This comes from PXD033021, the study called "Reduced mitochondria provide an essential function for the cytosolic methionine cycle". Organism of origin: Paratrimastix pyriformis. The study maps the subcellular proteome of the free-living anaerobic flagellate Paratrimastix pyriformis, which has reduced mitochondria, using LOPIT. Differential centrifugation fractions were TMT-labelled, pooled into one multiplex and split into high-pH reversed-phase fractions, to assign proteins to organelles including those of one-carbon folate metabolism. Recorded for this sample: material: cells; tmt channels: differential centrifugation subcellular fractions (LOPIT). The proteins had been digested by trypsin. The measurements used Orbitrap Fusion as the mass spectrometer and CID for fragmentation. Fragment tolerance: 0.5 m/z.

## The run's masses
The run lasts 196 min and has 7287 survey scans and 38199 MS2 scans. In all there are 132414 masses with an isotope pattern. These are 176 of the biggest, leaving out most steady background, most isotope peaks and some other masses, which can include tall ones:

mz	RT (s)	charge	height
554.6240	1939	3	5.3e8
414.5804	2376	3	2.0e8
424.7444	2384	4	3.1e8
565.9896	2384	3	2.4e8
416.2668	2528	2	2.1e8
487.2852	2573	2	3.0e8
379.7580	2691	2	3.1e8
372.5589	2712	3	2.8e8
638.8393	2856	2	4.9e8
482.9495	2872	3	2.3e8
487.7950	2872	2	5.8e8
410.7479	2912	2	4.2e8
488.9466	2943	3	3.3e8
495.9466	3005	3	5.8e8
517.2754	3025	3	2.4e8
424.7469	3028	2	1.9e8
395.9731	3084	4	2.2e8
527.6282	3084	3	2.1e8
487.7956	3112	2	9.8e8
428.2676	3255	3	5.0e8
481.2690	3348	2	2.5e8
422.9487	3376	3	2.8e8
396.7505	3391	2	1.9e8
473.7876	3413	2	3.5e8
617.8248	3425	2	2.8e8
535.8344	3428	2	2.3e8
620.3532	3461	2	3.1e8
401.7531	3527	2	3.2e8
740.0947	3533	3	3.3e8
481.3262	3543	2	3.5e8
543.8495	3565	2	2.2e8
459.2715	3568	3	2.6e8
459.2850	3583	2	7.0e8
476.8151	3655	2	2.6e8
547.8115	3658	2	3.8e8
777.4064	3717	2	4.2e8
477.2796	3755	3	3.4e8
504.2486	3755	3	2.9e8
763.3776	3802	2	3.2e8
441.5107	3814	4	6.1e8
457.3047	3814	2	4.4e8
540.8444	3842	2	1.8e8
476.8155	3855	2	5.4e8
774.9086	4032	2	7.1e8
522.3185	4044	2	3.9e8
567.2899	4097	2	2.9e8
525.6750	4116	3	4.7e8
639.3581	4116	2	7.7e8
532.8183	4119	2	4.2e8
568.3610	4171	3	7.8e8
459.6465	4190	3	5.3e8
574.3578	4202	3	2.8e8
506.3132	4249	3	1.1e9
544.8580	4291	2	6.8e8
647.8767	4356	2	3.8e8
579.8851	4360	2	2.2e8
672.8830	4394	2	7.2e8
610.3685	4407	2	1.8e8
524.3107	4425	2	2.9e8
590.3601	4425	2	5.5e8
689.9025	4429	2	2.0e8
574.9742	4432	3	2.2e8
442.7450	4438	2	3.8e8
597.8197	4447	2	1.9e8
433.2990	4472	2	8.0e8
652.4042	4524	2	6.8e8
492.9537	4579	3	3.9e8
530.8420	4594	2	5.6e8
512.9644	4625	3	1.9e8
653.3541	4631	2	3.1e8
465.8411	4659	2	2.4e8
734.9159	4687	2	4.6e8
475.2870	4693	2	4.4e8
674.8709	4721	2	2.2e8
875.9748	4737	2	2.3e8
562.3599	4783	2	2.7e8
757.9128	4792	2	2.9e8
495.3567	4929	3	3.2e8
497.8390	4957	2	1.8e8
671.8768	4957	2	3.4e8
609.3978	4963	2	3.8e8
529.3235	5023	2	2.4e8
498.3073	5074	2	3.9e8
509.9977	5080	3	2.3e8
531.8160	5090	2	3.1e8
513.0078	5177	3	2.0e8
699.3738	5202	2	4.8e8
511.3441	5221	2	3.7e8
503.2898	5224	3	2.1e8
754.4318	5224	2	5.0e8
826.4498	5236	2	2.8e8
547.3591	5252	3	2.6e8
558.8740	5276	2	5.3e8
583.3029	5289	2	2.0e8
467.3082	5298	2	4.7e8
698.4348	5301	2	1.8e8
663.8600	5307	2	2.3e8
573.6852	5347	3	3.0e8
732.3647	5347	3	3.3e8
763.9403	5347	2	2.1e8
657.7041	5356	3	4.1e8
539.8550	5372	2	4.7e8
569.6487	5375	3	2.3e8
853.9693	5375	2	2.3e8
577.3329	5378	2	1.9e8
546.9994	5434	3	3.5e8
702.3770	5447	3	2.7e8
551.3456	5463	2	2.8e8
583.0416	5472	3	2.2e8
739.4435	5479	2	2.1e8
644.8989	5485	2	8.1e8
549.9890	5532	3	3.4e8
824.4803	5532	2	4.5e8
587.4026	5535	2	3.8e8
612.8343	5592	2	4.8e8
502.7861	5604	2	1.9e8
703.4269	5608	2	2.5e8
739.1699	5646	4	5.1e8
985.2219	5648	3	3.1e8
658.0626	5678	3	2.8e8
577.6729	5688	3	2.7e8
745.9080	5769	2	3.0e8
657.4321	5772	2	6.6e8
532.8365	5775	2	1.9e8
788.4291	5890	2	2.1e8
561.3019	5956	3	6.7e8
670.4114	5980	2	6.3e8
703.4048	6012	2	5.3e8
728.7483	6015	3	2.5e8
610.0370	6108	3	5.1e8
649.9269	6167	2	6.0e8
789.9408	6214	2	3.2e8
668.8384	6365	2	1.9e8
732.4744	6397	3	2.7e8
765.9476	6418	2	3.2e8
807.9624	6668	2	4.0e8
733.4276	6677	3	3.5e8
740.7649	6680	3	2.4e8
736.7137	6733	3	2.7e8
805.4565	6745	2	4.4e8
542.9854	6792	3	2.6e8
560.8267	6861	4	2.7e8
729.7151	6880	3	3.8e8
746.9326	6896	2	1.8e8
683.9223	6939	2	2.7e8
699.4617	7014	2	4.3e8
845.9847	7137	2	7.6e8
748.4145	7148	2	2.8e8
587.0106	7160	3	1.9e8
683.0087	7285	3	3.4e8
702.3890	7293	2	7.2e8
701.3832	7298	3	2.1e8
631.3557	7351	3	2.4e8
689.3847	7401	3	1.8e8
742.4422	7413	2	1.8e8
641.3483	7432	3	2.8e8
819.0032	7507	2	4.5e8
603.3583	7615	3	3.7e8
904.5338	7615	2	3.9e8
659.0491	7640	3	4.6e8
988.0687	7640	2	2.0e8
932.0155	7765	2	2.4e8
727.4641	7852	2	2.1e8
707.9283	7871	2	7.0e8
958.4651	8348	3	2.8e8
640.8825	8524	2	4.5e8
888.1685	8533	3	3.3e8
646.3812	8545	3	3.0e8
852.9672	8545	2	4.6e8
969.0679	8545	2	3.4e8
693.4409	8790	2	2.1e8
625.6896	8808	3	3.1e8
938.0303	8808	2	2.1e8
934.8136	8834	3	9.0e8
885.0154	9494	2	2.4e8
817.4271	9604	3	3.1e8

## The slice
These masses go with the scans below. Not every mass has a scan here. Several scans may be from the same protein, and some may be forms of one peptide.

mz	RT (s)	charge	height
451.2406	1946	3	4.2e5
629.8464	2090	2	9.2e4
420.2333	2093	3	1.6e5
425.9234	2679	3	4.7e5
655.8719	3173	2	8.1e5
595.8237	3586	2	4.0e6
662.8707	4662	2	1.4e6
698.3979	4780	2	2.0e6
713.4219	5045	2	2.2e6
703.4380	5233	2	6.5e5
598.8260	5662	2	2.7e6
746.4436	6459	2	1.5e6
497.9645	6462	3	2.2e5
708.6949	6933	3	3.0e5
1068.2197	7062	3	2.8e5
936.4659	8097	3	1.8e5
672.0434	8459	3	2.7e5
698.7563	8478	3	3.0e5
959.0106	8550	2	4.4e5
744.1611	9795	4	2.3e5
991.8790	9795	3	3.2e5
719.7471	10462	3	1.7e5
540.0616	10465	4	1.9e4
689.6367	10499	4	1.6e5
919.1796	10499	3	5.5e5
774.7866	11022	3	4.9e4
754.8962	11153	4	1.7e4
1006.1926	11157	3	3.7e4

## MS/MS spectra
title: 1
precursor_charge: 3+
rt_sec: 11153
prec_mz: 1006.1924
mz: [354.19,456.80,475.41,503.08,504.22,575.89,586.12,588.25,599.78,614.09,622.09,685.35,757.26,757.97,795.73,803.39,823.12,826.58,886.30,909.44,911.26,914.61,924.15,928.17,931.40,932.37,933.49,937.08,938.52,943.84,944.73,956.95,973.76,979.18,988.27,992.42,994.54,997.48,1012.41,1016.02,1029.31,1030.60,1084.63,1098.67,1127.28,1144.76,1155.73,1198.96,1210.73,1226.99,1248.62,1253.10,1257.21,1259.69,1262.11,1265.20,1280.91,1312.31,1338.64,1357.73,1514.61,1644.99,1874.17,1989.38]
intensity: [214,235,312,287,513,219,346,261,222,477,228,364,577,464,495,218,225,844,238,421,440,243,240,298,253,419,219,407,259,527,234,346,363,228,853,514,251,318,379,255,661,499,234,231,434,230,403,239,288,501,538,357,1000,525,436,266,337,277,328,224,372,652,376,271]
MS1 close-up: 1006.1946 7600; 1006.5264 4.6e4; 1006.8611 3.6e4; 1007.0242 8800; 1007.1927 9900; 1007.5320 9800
Peak identities: 504.22 y2 +QK[+229.1629], 803.39 y5 +DLA, 932.37 y6 +E, 1029.31 y7 +P, 1144.76 y8 +D, 1259.69 y9 +D, 826.58 b5, 1012.41 b6 +W, 757.26 b11²⁺, 823.12 b12²⁺ +M, 937.08 b14²⁺ +LD, 1257.21 b20²⁺, 928.17 b14-H2O²⁺, 1098.67 b17-H2O²⁺, 1312.31 b21-H2O²⁺, 994.54 b15²⁺ or b6-H2O, 933.49 y6 isotope
Ranking:
  [+229.1629]-QLELIWDVTDAMLDDPEDLAQK[+229.1629] 0.99
From: DNA alkylation repair enzyme superfamily (PAPYR_13463, A0ABQ8U3Q4)

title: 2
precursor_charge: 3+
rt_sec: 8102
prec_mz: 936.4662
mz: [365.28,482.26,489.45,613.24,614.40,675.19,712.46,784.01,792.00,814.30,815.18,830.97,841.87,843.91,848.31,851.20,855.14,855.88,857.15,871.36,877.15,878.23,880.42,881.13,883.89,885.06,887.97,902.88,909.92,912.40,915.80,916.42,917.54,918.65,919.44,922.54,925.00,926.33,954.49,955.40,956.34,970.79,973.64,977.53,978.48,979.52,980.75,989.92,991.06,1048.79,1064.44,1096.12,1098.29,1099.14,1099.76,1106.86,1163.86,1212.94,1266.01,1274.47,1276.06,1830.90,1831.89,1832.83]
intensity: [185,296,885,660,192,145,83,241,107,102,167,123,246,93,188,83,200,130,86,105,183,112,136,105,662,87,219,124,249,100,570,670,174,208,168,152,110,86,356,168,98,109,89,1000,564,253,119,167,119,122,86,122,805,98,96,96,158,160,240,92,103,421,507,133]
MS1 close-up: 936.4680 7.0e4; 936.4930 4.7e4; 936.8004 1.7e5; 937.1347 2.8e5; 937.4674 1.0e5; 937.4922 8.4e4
Peak identities: 482.26 y4, 613.24 y5 +M, 880.42 y8 +PAV, 977.53 y9 +P, 489.45 y9²⁺, 954.49 b7, 815.18 b13²⁺, 1830.90 b15 +MA, 915.80 b15²⁺, 1098.29 b19²⁺, 1163.86 b20²⁺ +M, 871.36 b14-H2O²⁺, 712.46 y6 or y13²⁺, 1048.79 b18²⁺ or y10, 614.40 y5 isotope, 955.40 b7 isotope, 978.48 y9 isotope, 1831.89 b15 isotope
Ranking:
  [+229.1629]-PTDLQAVGEDEEDMAPPAVMPLPR 0.90
From: non-specific serine/threonine protein kinase (PAPYR_10385, A0ABQ8UBR8)

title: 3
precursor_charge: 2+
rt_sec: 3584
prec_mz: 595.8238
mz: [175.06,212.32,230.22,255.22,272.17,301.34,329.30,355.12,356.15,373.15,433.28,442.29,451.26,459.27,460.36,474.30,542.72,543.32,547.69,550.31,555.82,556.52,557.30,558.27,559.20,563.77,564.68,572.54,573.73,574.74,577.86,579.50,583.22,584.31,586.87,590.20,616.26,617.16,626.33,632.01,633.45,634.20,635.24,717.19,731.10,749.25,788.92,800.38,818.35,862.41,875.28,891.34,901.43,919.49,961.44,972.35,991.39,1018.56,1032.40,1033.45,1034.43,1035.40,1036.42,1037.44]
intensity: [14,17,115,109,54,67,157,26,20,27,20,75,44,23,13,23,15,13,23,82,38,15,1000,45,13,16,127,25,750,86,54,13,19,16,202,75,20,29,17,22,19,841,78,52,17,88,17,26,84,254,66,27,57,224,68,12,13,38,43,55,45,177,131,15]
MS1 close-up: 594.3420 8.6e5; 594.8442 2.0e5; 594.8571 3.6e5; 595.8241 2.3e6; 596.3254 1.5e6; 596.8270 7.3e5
Peak identities: 175.06 y1 +R, 272.17 y2 +P, 373.15 y3 +T, 474.30 y4 +T, 634.20 y5 +C[+57.0215], 749.25 y6 +D, 862.41 y7 +L, 329.30 b1 +[+229.1629]-V, 442.29 b2 +L, 557.30 b3 +D, 818.35 b5 +C[+57.0215]T, 919.49 b6 +T, 355.12 y3-H2O, 617.16 y5-NH3, 800.38 b5-H2O, 901.43 b6-H2O, 301.34 a1, 586.87 precursor-H2O²⁺, 558.27 b3 isotope, 635.24 y5 isotope
Ranking:
  [+229.1629]-VLDC[+57.0215]TTPR 0.99
From: Spt4/RpoE2 zinc finger domain-containing protein (PAPYR_6167, A0ABQ8UG09)

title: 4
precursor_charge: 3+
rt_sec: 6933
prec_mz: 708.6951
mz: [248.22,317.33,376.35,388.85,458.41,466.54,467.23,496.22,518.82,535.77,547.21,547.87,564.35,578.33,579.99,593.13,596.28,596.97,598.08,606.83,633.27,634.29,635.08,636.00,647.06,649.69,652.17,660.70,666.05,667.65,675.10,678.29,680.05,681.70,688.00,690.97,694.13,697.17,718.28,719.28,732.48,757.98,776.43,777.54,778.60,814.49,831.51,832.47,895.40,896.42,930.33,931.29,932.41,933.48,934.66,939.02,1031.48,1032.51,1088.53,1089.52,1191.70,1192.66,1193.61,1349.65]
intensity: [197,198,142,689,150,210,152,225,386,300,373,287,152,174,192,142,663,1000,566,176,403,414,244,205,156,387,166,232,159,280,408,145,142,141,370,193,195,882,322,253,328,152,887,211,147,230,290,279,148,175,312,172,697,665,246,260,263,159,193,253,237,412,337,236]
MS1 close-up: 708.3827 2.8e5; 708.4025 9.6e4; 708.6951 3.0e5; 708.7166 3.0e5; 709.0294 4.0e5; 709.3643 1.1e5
Peak identities: 376.35 y1 +K[+229.1629], 564.35 y3 +ST, 776.43 y5 +PD, 388.85 y5²⁺, 518.82 y7²⁺ +PY, 547.21 y8²⁺ +G, 930.33 b5, 1031.48 b6 +T, 1088.53 b7 +G, 675.10 b9²⁺ +PY, 535.77 b7-H2O²⁺, 666.05 b9-H2O²⁺, 777.54 y5 isotope, 931.29 b5 isotope, 1032.51 b6 isotope
Ranking:
  [+229.1629]-FDQFYTGPYPDSTK[+229.1629] 0.95
From: BCAS3 WD40 domain-containing protein (PAPYR_5045, A0ABQ8UIE1)

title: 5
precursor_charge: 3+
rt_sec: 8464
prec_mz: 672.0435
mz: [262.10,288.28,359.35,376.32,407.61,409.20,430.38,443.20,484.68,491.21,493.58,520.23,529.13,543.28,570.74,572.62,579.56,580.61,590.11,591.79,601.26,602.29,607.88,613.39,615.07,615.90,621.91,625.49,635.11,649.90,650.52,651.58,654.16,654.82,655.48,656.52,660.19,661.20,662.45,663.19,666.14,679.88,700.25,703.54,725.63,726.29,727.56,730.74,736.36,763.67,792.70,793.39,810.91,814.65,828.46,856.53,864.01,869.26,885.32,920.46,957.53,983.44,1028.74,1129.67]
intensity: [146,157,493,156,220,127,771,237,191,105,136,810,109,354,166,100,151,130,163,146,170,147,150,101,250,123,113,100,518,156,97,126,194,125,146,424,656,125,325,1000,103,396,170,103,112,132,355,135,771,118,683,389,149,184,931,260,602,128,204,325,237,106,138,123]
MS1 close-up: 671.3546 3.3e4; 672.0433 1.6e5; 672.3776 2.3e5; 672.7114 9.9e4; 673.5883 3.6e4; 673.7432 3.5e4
Peak identities: 288.28 y2 +LR, 359.35 y3 +A, 430.38 y4 +A, 543.28 y5 +L, 656.52 y6 +L, 727.56 y7 +A, 856.53 y8 +E, 957.53 y9 +T, 1028.74 y10 +A, 1129.67 y11 +T, 601.26 y12²⁺ +A, 885.32 b8, 679.88 b13²⁺, 736.36 b14²⁺ +L, 828.46 b16²⁺ +LA, 864.01 b17²⁺ +A, 920.46 b18²⁺ +L, 520.23 b10-H2O²⁺, 793.39 y16²⁺ or b15²⁺, 666.14 precursor-H2O³⁺
Ranking:
  [+229.1629]-GAAADAQATATEALLAALR 0.99
From: UBR-type domain-containing protein (PAPYR_8638, A0ABQ8UDN7)

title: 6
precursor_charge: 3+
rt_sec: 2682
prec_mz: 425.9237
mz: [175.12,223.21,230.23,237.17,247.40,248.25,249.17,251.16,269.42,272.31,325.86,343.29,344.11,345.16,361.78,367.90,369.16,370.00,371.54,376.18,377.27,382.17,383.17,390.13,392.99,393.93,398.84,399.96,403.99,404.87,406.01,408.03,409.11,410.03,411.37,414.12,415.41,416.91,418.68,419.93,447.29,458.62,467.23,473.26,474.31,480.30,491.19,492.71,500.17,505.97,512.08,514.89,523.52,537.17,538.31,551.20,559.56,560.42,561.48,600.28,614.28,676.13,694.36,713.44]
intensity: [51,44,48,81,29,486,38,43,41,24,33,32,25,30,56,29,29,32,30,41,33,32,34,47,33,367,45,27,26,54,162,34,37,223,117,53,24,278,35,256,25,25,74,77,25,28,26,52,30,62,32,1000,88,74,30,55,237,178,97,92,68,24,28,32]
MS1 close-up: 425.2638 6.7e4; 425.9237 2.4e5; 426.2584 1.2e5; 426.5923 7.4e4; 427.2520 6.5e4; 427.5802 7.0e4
Peak identities: none
Ranking: not identified

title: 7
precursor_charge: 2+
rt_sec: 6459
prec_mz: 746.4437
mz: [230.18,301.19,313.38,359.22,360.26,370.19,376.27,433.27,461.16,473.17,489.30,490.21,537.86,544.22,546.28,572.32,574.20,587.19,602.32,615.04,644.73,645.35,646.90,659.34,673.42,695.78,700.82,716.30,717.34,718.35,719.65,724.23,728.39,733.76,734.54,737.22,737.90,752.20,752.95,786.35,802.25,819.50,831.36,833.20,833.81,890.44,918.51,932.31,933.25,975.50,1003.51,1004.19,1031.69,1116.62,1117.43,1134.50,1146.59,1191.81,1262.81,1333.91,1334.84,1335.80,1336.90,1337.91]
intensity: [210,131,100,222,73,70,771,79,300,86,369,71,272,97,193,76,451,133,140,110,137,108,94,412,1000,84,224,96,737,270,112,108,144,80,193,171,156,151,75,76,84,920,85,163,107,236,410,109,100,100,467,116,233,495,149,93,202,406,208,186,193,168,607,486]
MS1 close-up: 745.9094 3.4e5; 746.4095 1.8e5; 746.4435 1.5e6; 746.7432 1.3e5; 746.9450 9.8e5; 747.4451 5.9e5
Peak identities: 376.27 y1 +K[+229.1629], 489.30 y2 +I, 602.32 y3 +L, 659.34 y4 +G, 819.50 y5 +C[+57.0215], 918.51 y6 +V, 1031.69 y7 +L, 1191.81 y8 +C[+57.0215], 301.19 b1 +[+229.1629]-A, 461.16 b2 +C[+57.0215], 574.20 b3 +L, 673.42 b4 +V, 890.44 b6 +C[+57.0215]G, 1003.51 b7 +L, 1116.62 b8 +I, 359.22 y1-NH3, 433.27 a2, 546.28 a3, 645.35 a4, 975.50 a7, 360.26 y1-NH3 isotope, 490.21 y2 isotope, 1117.43 b8 isotope
Ranking:
  [+229.1629]-AC[+57.0215]LVC[+57.0215]GLIK[+229.1629] 0.99
From: Spt4/RpoE2 zinc finger domain-containing protein (PAPYR_6167, A0ABQ8UG09)

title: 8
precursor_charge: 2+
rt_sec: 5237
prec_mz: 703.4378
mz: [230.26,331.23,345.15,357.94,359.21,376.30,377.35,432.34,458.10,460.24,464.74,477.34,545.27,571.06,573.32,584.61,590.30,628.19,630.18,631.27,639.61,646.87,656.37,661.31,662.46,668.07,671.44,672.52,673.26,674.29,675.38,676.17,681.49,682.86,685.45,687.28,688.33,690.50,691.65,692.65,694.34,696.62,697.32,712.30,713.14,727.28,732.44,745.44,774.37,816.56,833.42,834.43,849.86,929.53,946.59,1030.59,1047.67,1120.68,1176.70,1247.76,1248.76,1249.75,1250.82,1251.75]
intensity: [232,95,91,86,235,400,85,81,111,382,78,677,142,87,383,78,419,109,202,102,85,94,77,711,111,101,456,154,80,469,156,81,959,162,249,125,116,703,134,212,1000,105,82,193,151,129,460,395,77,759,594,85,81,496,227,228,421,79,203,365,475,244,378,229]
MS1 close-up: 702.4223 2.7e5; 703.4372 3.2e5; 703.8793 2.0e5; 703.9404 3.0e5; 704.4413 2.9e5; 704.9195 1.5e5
Peak identities: 376.30 y1 +K[+229.1629], 477.34 y2 +T, 590.30 y3 +I, 661.31 y4 +A, 732.44 y5 +A, 833.42 y6 +T, 946.59 y7 +L, 1047.67 y8 +T, 359.21 b1 +[+229.1629]-E, 460.24 b2 +T, 573.32 b3 +L, 674.29 b4 +T, 745.44 b5 +A, 816.56 b6 +A, 929.53 b7 +I, 1030.59 b8 +T, 464.74 y7-H2O²⁺, 656.37 b4-H2O, 331.23 a1, 432.34 a2, 545.27 a3, 694.34 precursor-H2O²⁺, 377.35 y1 isotope, 662.46 y4 isotope, 675.38 b4 isotope, 834.43 y6 isotope
Ranking:
  [+229.1629]-ETLTAAITK[+229.1629] 0.99
From: PATROL1-like C-terminal domain-containing protein (PAPYR_13492, A0ABQ8U3P2)

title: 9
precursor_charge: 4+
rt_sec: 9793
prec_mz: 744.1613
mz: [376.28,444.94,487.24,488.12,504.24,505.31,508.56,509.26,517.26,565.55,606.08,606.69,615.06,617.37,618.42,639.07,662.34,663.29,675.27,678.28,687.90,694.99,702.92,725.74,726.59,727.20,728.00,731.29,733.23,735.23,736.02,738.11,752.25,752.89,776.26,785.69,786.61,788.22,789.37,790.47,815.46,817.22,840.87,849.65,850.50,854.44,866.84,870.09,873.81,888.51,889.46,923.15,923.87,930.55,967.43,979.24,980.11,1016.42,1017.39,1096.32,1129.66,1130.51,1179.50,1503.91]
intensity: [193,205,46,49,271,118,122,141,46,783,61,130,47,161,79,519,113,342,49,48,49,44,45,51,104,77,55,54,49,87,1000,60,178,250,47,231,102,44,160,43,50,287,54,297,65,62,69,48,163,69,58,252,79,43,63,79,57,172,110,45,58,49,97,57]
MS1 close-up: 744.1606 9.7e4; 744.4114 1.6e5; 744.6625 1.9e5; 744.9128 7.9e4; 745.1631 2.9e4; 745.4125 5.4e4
Peak identities: 376.28 y1 +K[+229.1629], 504.24 y2 +Q, 617.37 y3 +L, 736.02 y11²⁺, 785.69 y12²⁺ +V, 849.65 y13²⁺ +Q, 923.15 y14²⁺ +F, 488.12 b2 +[+229.1629]-EE, 789.37 b5 +SVD, 888.51 b6 +V, 444.94 b6²⁺, 1016.42 b7 +Q, 1129.66 b8 +L, 565.55 b8²⁺, 639.07 b9²⁺ +F, 752.89 b11²⁺ +QV, 1179.50 b19²⁺, 487.24 y2-NH3, 505.31 y2 isotope, 618.42 y3 isotope, 790.47 b5 isotope, 1017.39 b7 isotope, 1130.51 b8 isotope
Ranking:
  [+229.1629]-EESVDVQLFQVPELLSDQALQK[+229.1629] 0.99
From: p-benzoquinone reductase (PAPYR_3704, A0ABQ8UPC5)

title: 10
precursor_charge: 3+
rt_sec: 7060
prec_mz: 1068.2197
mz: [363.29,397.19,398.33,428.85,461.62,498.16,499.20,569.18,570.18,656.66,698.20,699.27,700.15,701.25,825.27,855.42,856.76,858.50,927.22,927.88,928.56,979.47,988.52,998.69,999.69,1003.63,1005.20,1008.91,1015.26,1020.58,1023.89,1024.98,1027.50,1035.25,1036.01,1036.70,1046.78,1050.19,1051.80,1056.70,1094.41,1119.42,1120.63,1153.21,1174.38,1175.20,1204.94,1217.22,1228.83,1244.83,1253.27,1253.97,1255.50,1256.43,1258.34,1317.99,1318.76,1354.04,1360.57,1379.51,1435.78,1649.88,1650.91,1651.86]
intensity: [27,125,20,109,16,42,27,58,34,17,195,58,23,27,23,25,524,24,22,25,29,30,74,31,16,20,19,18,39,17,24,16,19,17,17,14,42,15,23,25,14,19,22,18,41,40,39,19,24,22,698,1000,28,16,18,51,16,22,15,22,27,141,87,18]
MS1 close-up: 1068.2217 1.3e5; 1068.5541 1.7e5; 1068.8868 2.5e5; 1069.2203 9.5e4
Peak identities: 856.76 y6, 428.85 y6²⁺, 998.69 y8 +AA, 1253.27 y25²⁺, 498.16 b4, 569.18 b5 +A, 698.20 b6 +E, 1003.63 b21²⁺, 699.27 b6 isotope, 999.69 y8 isotope
Ranking:
  [+42.0106]-MQPVAEPPPAPAPPPAASADAQAAAPPGTQK[+229.1629] 0.90
From: non-specific serine/threonine protein kinase (PAPYR_10385, A0ABQ8UBR8)

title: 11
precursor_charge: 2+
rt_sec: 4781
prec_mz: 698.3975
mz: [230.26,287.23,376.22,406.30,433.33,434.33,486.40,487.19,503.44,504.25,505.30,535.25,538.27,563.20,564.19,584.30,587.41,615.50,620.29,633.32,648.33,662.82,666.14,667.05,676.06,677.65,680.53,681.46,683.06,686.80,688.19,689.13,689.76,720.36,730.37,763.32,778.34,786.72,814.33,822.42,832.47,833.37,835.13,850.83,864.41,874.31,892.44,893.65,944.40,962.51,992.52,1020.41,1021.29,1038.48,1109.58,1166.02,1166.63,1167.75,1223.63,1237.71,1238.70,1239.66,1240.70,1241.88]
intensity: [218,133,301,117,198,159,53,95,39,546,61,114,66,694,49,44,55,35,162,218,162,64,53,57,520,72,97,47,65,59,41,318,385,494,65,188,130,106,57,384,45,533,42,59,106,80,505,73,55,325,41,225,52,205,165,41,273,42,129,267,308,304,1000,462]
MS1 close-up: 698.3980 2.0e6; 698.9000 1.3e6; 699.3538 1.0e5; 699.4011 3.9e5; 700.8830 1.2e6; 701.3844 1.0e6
Peak identities: 376.22 y1 +K[+229.1629], 504.25 y2 +Q, 633.32 y3 +E, 720.36 y4 +S, 833.37 y5 +L, 962.51 y6 +E, 1109.58 y7 +F, 287.23 b1 +[+229.1629]-G, 563.20 b3 +FE, 763.32 b5 +LS, 892.44 b6 +E, 1020.41 b7 +Q, 486.40 y2-H2O, 487.19 y2-NH3, 944.40 y6-H2O, 874.31 b6-H2O, 406.30 a2, 535.25 a3, 648.33 a4, 864.41 a6, 992.52 a7, 689.76 precursor-H2O²⁺, 505.30 y2 isotope, 564.19 b3 isotope, 1021.29 b7 isotope
Ranking:
  [+229.1629]-GFELSEQK[+229.1629] 0.99
From: non-specific serine/threonine protein kinase (PAPYR_11773, A0ABQ8U336)

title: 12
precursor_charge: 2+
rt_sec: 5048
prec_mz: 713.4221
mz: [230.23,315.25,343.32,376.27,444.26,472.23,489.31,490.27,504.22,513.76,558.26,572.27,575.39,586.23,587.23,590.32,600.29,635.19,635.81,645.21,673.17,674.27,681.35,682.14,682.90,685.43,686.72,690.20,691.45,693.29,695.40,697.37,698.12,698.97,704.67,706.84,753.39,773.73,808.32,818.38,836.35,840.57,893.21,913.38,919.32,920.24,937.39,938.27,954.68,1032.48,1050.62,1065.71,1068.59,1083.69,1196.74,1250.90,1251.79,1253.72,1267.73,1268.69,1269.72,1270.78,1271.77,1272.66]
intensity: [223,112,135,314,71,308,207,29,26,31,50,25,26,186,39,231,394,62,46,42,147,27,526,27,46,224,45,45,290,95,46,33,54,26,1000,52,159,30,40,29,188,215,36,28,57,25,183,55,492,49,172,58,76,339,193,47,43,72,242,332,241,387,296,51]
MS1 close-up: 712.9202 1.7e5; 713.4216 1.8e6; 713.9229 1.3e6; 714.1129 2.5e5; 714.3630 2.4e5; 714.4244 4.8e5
Peak identities: 376.27 y1 +K[+229.1629], 489.31 y2 +L, 590.32 y3 +T, 753.39 y4 +Y, 840.57 y5 +S, 954.68 y6 +N, 1083.69 y7 +E, 343.32 b1 +[+229.1629]-L, 472.23 b2 +E, 586.23 b3 +N, 673.17 b4 +S, 836.35 b5 +Y, 937.39 b6 +T, 1050.62 b7 +L, 572.27 y3-H2O, 818.38 b5-H2O, 919.32 b6-H2O, 1032.48 b7-H2O, 315.25 a1, 444.26 a2, 558.26 a3, 704.67 precursor-H2O²⁺, 490.27 y2 isotope, 587.23 b3 isotope, 674.27 b4 isotope, 920.24 b6-H2O isotope, 938.27 b6 isotope
Ranking:
  [+229.1629]-LENSYTLK[+229.1629] 0.99
From: non-specific serine/threonine protein kinase (PAPYR_10385, A0ABQ8UBR8)

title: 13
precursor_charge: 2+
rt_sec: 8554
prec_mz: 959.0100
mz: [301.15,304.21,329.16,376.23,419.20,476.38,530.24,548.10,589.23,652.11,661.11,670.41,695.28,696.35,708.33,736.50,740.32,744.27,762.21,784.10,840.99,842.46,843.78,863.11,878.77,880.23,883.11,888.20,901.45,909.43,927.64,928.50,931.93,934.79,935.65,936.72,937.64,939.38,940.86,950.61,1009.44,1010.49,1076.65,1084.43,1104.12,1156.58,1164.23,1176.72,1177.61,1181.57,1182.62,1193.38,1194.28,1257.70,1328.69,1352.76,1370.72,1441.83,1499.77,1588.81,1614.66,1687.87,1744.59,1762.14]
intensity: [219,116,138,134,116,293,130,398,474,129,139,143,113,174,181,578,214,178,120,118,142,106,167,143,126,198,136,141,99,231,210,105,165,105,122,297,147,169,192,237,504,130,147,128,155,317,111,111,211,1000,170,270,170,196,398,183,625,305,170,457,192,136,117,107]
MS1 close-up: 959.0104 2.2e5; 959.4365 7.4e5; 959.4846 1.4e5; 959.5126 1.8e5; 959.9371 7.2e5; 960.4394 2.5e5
Peak identities: 740.32 y6, 1084.43 y9 +NET, 1181.57 y10 +P, 1328.69 y11 +F, 1441.83 y12 +L, 1588.81 y13 +F, 329.16 b1 +[+229.1629]-V, 476.38 b2 +F, 589.23 b3 +L, 736.50 b4 +F, 1076.65 b7 +PNE, 1177.61 b8 +T, 1257.70 b9-NH3, 301.15 a1, 1182.62 y10 isotope
Ranking:
  [+229.1629]-VFLFPNETPFASYR 0.98
From: Coagulation factor 5/8 type protein (PAPYR_6079, A0ABQ8UG62)

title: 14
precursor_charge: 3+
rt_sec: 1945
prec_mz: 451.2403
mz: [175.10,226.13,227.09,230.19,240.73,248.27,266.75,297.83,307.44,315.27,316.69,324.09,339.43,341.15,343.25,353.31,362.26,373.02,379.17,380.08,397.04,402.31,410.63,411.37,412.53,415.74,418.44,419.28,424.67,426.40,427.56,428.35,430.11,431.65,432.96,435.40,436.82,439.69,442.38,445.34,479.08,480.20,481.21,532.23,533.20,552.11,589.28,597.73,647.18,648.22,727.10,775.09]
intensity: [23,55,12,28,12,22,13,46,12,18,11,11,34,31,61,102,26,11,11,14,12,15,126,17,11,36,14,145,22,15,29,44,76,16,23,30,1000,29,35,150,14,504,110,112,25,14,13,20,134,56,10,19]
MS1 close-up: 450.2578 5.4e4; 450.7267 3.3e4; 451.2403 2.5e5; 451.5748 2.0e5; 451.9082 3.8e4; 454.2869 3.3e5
Peak identities: 175.10 y1 +R, 532.23 y4 +GHY, 647.18 y5 +N[+0.9840], 436.82 y7²⁺ +PQ, 343.25 b1 +[+229.1629]-I, 480.20 b2 +H, 353.31 b4²⁺ +PQ, 410.63 b5²⁺ +N[+0.9840], 445.34 precursor-H2O³⁺, 481.21 b2 isotope, 533.20 y4 isotope, 648.22 y5 isotope
Ranking:
  [+229.1629]-IHPQN[+0.9840]GHYR 0.98
From: Membrane protein YdfJ (PAPYR_6054, A0ABQ8UNB8)

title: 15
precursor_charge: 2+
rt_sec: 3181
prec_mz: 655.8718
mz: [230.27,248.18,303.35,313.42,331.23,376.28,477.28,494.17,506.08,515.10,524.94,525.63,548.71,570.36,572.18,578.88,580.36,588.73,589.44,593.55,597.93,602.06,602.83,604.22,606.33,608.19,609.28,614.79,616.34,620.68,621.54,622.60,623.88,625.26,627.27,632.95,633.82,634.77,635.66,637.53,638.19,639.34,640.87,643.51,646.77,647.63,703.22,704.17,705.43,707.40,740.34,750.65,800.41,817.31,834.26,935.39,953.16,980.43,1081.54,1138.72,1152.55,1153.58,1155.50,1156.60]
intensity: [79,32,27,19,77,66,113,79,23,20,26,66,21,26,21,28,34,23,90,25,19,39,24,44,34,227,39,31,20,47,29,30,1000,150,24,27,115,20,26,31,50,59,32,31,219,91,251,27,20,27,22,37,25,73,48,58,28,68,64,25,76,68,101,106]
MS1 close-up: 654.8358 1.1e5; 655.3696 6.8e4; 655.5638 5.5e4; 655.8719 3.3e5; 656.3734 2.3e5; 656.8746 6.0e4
Peak identities: 376.28 y1 +K[+229.1629], 477.28 y2 +T, 606.33 y3 +E, 703.22 y4 +P, 980.43 y6 +YN, 331.23 b1 +[+229.1629]-T, 494.17 b2 +Y, 608.19 b3 +N, 705.43 b4 +P, 834.26 b5 +E, 935.39 b6 +T, 589.44 y3-NH3, 800.41 y5-NH3, 580.36 a3, 646.77 precursor-H2O²⁺, 609.28 b3 isotope, 704.17 y4 isotope
Ranking:
  [+229.1629]-TYNPETK[+229.1629] 0.99
From: Amino acid transporter (PAPYR_111, A0ABQ8UUV7)

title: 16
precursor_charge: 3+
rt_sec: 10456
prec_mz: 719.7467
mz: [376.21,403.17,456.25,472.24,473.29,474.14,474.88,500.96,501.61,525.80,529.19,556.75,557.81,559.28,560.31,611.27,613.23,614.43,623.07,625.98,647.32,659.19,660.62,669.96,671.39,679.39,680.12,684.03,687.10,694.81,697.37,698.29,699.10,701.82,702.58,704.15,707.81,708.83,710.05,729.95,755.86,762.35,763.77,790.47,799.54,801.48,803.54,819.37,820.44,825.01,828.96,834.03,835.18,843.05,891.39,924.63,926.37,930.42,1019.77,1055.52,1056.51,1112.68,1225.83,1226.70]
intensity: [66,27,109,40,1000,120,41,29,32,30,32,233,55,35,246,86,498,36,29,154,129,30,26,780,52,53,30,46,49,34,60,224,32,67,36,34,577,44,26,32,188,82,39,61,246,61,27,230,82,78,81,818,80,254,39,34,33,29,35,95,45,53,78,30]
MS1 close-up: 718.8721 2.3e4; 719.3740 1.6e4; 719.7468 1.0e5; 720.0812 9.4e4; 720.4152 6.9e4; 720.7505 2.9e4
Peak identities: 376.21 y1 +K[+229.1629], 473.29 y2 +P, 560.31 y3 +S, 647.32 y4 +S, 762.35 y5 +D, 819.37 y6 +G, 456.25 b2 +[+229.1629]-LI, 1055.52 b7, 1112.68 b8 +G, 556.75 b8²⁺, 613.23 b9²⁺ +L, 669.96 b10²⁺ +L, 698.29 b11²⁺ +G, 755.86 b12²⁺ +D, 799.54 b13²⁺ +S, 843.05 b14²⁺ +S, 891.39 b15²⁺ +P, 834.03 b14-H2O²⁺, 474.14 y2 isotope, 820.44 y6 isotope, 1056.51 b7 isotope
Ranking:
  [+229.1629]-LIPEMLEGLLGDSSPK[+229.1629] 0.99
From: Serine/threonine-protein phosphatase 4 regulatory subunit 4 (PAPYR_636, A0ABQ8UU34)

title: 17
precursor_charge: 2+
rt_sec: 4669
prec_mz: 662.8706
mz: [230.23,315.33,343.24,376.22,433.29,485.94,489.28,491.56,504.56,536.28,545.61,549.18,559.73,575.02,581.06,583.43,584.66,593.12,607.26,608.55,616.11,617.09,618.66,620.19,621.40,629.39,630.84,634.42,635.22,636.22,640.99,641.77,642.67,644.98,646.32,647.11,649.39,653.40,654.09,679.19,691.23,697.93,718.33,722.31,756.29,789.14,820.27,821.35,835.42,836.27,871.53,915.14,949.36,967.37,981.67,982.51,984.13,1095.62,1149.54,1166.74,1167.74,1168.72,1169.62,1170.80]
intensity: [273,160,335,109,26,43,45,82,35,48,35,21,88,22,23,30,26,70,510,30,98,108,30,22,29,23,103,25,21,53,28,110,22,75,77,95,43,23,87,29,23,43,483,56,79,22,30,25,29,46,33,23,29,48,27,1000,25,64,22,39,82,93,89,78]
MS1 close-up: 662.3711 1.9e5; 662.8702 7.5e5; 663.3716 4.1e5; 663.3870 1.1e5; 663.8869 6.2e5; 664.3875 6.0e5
Peak identities: 376.22 y1 +K[+229.1629], 536.28 y2 +C[+57.0215], 607.26 y3 +A, 722.31 y4 +D, 982.51 y6 +PY, 491.56 y6²⁺, 343.24 b1 +[+229.1629]-L, 718.33 b4 +PYD, 949.36 b6 +AC[+57.0215], 315.33 a1, 654.09 precursor-H2O²⁺
Ranking:
  [+229.1629]-LPYDAC[+57.0215]K[+229.1629] 0.98
From: Uncharacterized protein (PAPYR_7849, A0ABQ8UJ30)

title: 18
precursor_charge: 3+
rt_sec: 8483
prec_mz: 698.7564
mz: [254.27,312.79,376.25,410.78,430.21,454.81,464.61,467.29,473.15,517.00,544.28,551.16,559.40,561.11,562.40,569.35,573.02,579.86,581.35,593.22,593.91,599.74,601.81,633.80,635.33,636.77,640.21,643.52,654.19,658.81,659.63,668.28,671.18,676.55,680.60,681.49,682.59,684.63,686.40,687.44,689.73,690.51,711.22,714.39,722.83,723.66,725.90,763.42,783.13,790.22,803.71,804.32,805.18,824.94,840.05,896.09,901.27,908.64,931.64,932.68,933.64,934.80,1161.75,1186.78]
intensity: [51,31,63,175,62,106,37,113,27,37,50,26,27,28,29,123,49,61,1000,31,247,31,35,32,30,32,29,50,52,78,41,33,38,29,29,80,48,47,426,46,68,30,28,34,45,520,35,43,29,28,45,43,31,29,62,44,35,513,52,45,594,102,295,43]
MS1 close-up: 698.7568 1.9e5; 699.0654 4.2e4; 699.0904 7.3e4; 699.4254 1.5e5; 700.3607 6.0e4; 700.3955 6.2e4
Peak identities: 569.35 y5, 908.64 y8 +PEI, 454.81 y8²⁺, 1161.75 y11 +PGV, 581.35 y11²⁺, 686.40 y13²⁺ +PI, 430.21 b2 +[+229.1629]-TV, 723.66 b5 +PPV, 410.78 b6²⁺ +P, 933.64 b7 +I, 467.29 b7²⁺, 1186.78 b10 +PGV, 593.91 b10²⁺, 934.80 b7 isotope
Ranking:
  [+229.1629]-TVPPVPIPGVPEIPTPVR 0.90
From: non-specific serine/threonine protein kinase (PAPYR_10385, A0ABQ8UBR8)

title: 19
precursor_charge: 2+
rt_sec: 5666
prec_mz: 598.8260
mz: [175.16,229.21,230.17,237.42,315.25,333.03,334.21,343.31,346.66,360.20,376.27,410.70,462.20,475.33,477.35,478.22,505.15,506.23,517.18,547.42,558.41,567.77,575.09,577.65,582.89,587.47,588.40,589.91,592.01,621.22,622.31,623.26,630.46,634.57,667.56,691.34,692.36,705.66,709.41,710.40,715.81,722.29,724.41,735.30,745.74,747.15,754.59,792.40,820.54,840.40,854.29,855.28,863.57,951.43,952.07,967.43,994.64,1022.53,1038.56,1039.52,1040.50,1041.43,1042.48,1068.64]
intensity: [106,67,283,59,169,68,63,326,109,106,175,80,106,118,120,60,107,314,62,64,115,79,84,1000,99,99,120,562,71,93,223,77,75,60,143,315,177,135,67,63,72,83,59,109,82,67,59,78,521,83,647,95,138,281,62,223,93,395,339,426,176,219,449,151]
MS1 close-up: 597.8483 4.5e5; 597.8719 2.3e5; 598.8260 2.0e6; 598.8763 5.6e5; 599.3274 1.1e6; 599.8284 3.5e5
Peak identities: 175.16 y1 +R, 505.15 y4 +QMA, 691.34 y5 +W, 854.29 y6 +Y, 343.31 b1 +[+229.1629]-L, 506.23 b2 +Y, 820.54 b4 +WQ, 951.43 b5 +M, 1022.53 b6 +A, 229.21 y2-NH3, 360.20 y3-NH3, 315.25 a1, 792.40 a4, 589.91 precursor-H2O²⁺, 855.28 y6 isotope
Ranking:
  [+229.1629]-LYWQMAR 0.99
From: Amino acid transporter (PAPYR_111, A0ABQ8UUV7)

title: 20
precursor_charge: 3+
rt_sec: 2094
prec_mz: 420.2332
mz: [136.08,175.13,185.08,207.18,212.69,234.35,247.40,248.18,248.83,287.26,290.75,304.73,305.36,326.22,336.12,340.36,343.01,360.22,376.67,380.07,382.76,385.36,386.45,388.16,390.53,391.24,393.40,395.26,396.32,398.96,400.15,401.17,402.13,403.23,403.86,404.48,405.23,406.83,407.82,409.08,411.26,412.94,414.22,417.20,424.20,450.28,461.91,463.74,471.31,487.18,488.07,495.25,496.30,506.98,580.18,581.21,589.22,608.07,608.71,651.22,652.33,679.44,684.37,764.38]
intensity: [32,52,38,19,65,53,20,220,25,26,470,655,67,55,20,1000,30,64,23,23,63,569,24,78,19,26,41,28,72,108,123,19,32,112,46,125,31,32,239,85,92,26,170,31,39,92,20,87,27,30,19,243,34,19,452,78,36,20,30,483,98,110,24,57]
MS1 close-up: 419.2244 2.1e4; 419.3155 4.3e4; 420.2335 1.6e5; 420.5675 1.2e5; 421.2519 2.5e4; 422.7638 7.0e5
Peak identities: 175.13 y1 +R, 360.22 y3 +GQ, 417.20 y4 +G, 580.18 y5 +Y, 290.75 y5²⁺, 651.22 y6 +A, 326.22 y6²⁺, 764.38 y7 +L, 382.76 y7²⁺, 287.26 b1 +[+229.1629]-G, 424.20 b2 +H, 495.25 b3 +A, 248.18 b3²⁺, 304.73 b4²⁺ +L, 679.44 b5 +A, 340.36 b5²⁺, 450.28 b7²⁺ +YG, 400.15 y4-NH3, 414.22 precursor-H2O³⁺, 136.08 immonium Y, 401.17 y4-NH3 isotope, 496.30 b3 isotope, 581.21 y5 isotope, 652.33 y6 isotope
Ranking:
  [+229.1629]-GHALAYGGQR 0.99
From: UBR-type domain-containing protein (PAPYR_8638, A0ABQ8UDN7)

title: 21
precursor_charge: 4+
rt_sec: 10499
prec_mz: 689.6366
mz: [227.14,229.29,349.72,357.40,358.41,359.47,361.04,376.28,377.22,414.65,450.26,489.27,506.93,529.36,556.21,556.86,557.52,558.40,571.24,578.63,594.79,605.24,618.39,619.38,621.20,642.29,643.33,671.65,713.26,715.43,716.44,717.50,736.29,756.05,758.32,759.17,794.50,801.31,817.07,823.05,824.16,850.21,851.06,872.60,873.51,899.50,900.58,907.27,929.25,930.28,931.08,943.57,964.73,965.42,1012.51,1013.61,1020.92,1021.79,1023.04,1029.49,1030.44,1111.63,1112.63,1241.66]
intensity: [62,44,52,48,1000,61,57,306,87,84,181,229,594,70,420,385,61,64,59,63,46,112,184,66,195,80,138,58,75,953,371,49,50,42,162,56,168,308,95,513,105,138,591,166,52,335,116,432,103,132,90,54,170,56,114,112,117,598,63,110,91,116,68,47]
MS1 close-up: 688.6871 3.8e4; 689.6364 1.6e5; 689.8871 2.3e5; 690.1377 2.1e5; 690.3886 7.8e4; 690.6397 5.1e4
Peak identities: 943.57 y9, 621.20 y13²⁺, 929.25 y19²⁺, 964.73 y20²⁺ +A, 1020.92 y21²⁺ +L, 529.36 b3 +[+229.1629]-AVE, 715.43 b5 +VS, 358.41 b5²⁺, 899.50 b7 +LA, 450.26 b7²⁺, 907.27 b17²⁺, 758.32 b13²⁺ or y15²⁺, 1012.51 y21-NH3²⁺ or y21-H2O²⁺, 716.44 b5 isotope
Ranking:
  [+229.1629]-AVEVSLAGALTC[+57.0215]LGLGALSDLATPAR 0.85
From: Glucose-6-phosphate 1-dehydrogenase (PAPYR_3263, A0ABQ8UN60)

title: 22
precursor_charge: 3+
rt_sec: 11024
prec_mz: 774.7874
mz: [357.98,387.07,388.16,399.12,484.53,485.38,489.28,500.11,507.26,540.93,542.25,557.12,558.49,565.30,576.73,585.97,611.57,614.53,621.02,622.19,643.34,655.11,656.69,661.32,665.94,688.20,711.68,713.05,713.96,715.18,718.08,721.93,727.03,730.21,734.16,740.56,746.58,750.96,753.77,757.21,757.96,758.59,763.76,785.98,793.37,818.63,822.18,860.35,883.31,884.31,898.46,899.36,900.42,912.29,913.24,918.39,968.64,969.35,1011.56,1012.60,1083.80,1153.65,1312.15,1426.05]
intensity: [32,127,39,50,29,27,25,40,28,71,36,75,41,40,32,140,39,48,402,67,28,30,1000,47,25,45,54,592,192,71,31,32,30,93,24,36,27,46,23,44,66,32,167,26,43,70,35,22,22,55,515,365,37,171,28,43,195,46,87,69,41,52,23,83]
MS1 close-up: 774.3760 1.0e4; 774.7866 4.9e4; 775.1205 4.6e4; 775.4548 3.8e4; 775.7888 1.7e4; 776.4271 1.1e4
Peak identities: 387.07 y3 +PDR, 500.11 y4 +L, 557.12 y5 +G, 688.20 y6 +M, 1011.56 y9 +LPL, 1153.65 y11 +AA, 621.02 b11²⁺, 656.69 b12²⁺ +A, 912.29 b17²⁺, 968.64 b18²⁺ +L, 713.05 y14²⁺ or b13²⁺, 898.46 y8 or b7, 388.16 y3 isotope, 1012.60 y9 isotope
Ranking:
  [+229.1629]-QGVLSIASIAAALPLMGLPDR 0.99
From: UBR-type domain-containing protein (PAPYR_8638, A0ABQ8UDN7)

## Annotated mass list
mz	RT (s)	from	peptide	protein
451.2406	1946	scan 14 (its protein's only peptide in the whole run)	[+229.1629]-IHPQN[+0.9840]GHYR	Membrane protein YdfJ (A0ABQ8UNB8) (rests on one peptide)
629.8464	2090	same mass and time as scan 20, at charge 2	[+229.1629]-GHALAYGGQR	UBR-type domain-containing protein (A0ABQ8UDN7)
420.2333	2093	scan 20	[+229.1629]-GHALAYGGQR	UBR-type domain-containing protein (A0ABQ8UDN7)
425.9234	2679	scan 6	not assigned	-
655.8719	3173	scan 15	[+229.1629]-TYNPETK[+229.1629]	Amino acid transporter (A0ABQ8UUV7)
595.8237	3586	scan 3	[+229.1629]-VLDC[+57.0215]TTPR	Spt4/RpoE2 zinc finger domain-containing protein (A0ABQ8UG09)
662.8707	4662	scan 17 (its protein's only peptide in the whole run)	[+229.1629]-LPYDAC[+57.0215]K[+229.1629]	Uncharacterized protein (A0ABQ8UJ30) (rests on one peptide)
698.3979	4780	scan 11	[+229.1629]-GFELSEQK[+229.1629]	non-specific serine/threonine protein kinase (A0ABQ8U336)
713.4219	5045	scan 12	[+229.1629]-LENSYTLK[+229.1629]	non-specific serine/threonine protein kinase (A0ABQ8UBR8)
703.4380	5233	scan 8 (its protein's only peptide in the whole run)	[+229.1629]-ETLTAAITK[+229.1629]	PATROL1-like C-terminal domain-containing protein (A0ABQ8U3P2) (rests on one peptide)
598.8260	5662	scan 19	[+229.1629]-LYWQMAR	Amino acid transporter (A0ABQ8UUV7)
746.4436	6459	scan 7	[+229.1629]-AC[+57.0215]LVC[+57.0215]GLIK[+229.1629]	Spt4/RpoE2 zinc finger domain-containing protein (A0ABQ8UG09)
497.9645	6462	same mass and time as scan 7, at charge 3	[+229.1629]-AC[+57.0215]LVC[+57.0215]GLIK[+229.1629]	Spt4/RpoE2 zinc finger domain-containing protein (A0ABQ8UG09)
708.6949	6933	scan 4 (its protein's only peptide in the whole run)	[+229.1629]-FDQFYTGPYPDSTK[+229.1629]	BCAS3 WD40 domain-containing protein (A0ABQ8UIE1) (rests on one peptide)
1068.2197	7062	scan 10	[+42.0106]-MQPVAEPPPAPAPPPAASADAQAAAPPGTQK[+229.1629]	non-specific serine/threonine protein kinase (A0ABQ8UBR8)
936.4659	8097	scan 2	[+229.1629]-PTDLQAVGEDEEDMAPPAVMPLPR	non-specific serine/threonine protein kinase (A0ABQ8UBR8)
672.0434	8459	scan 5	[+229.1629]-GAAADAQATATEALLAALR	UBR-type domain-containing protein (A0ABQ8UDN7)
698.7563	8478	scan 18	[+229.1629]-TVPPVPIPGVPEIPTPVR	non-specific serine/threonine protein kinase (A0ABQ8UBR8)
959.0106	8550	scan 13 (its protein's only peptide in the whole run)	[+229.1629]-VFLFPNETPFASYR	Coagulation factor 5/8 type protein (A0ABQ8UG62) (rests on one peptide)
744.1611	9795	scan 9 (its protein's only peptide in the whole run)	[+229.1629]-EESVDVQLFQVPELLSDQALQK[+229.1629]	p-benzoquinone reductase (A0ABQ8UPC5) (rests on one peptide)
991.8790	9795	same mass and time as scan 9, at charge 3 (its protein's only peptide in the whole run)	[+229.1629]-EESVDVQLFQVPELLSDQALQK[+229.1629]	p-benzoquinone reductase (A0ABQ8UPC5) (rests on one peptide)
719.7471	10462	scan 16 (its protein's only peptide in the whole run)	[+229.1629]-LIPEMLEGLLGDSSPK[+229.1629]	Serine/threonine-protein phosphatase 4 regulatory subunit 4 (A0ABQ8UU34) (rests on one peptide)
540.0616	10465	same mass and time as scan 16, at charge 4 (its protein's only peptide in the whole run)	[+229.1629]-LIPEMLEGLLGDSSPK[+229.1629]	Serine/threonine-protein phosphatase 4 regulatory subunit 4 (A0ABQ8UU34) (rests on one peptide)
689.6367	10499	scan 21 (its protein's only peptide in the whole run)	[+229.1629]-AVEVSLAGALTC[+57.0215]LGLGALSDLATPAR	Glucose-6-phosphate 1-dehydrogenase (A0ABQ8UN60) (rests on one peptide)
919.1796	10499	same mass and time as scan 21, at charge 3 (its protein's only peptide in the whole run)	[+229.1629]-AVEVSLAGALTC[+57.0215]LGLGALSDLATPAR	Glucose-6-phosphate 1-dehydrogenase (A0ABQ8UN60) (rests on one peptide)
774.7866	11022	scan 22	[+229.1629]-QGVLSIASIAAALPLMGLPDR	UBR-type domain-containing protein (A0ABQ8UDN7)
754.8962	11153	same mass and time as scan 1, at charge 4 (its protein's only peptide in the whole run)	[+229.1629]-QLELIWDVTDAMLDDPEDLAQK[+229.1629]	DNA alkylation repair enzyme superfamily (A0ABQ8U3Q4) (rests on one peptide)
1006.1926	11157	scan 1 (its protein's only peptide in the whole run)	[+229.1629]-QLELIWDVTDAMLDDPEDLAQK[+229.1629]	DNA alkylation repair enzyme superfamily (A0ABQ8U3Q4) (rests on one peptide)

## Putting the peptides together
- Scans 2, 10, 12 and 18: 4 peptides of non-specific serine/threonine protein kinase (PAPYR_10385, A0ABQ8UBR8). These scans cover residues 1-31, 697-714, 720-743 and 847-854 of its 905 residues.
- Scans 3 and 7: 2 peptides of Spt4/RpoE2 zinc finger domain-containing protein (PAPYR_6167, A0ABQ8UG09). These scans cover residues 15-23 and 49-56 of its 114 residues.
- Scans 5, 20 and 22: 3 peptides of UBR-type domain-containing protein (PAPYR_8638, A0ABQ8UDN7). These scans cover residues 193-213, 583-601 and 1971-1980 of its 2080 residues.
- Scans 15 and 19: 2 peptides of Amino acid transporter (PAPYR_111, A0ABQ8UUV7). These scans cover residues 360-366 and 402-408 of its 510 residues.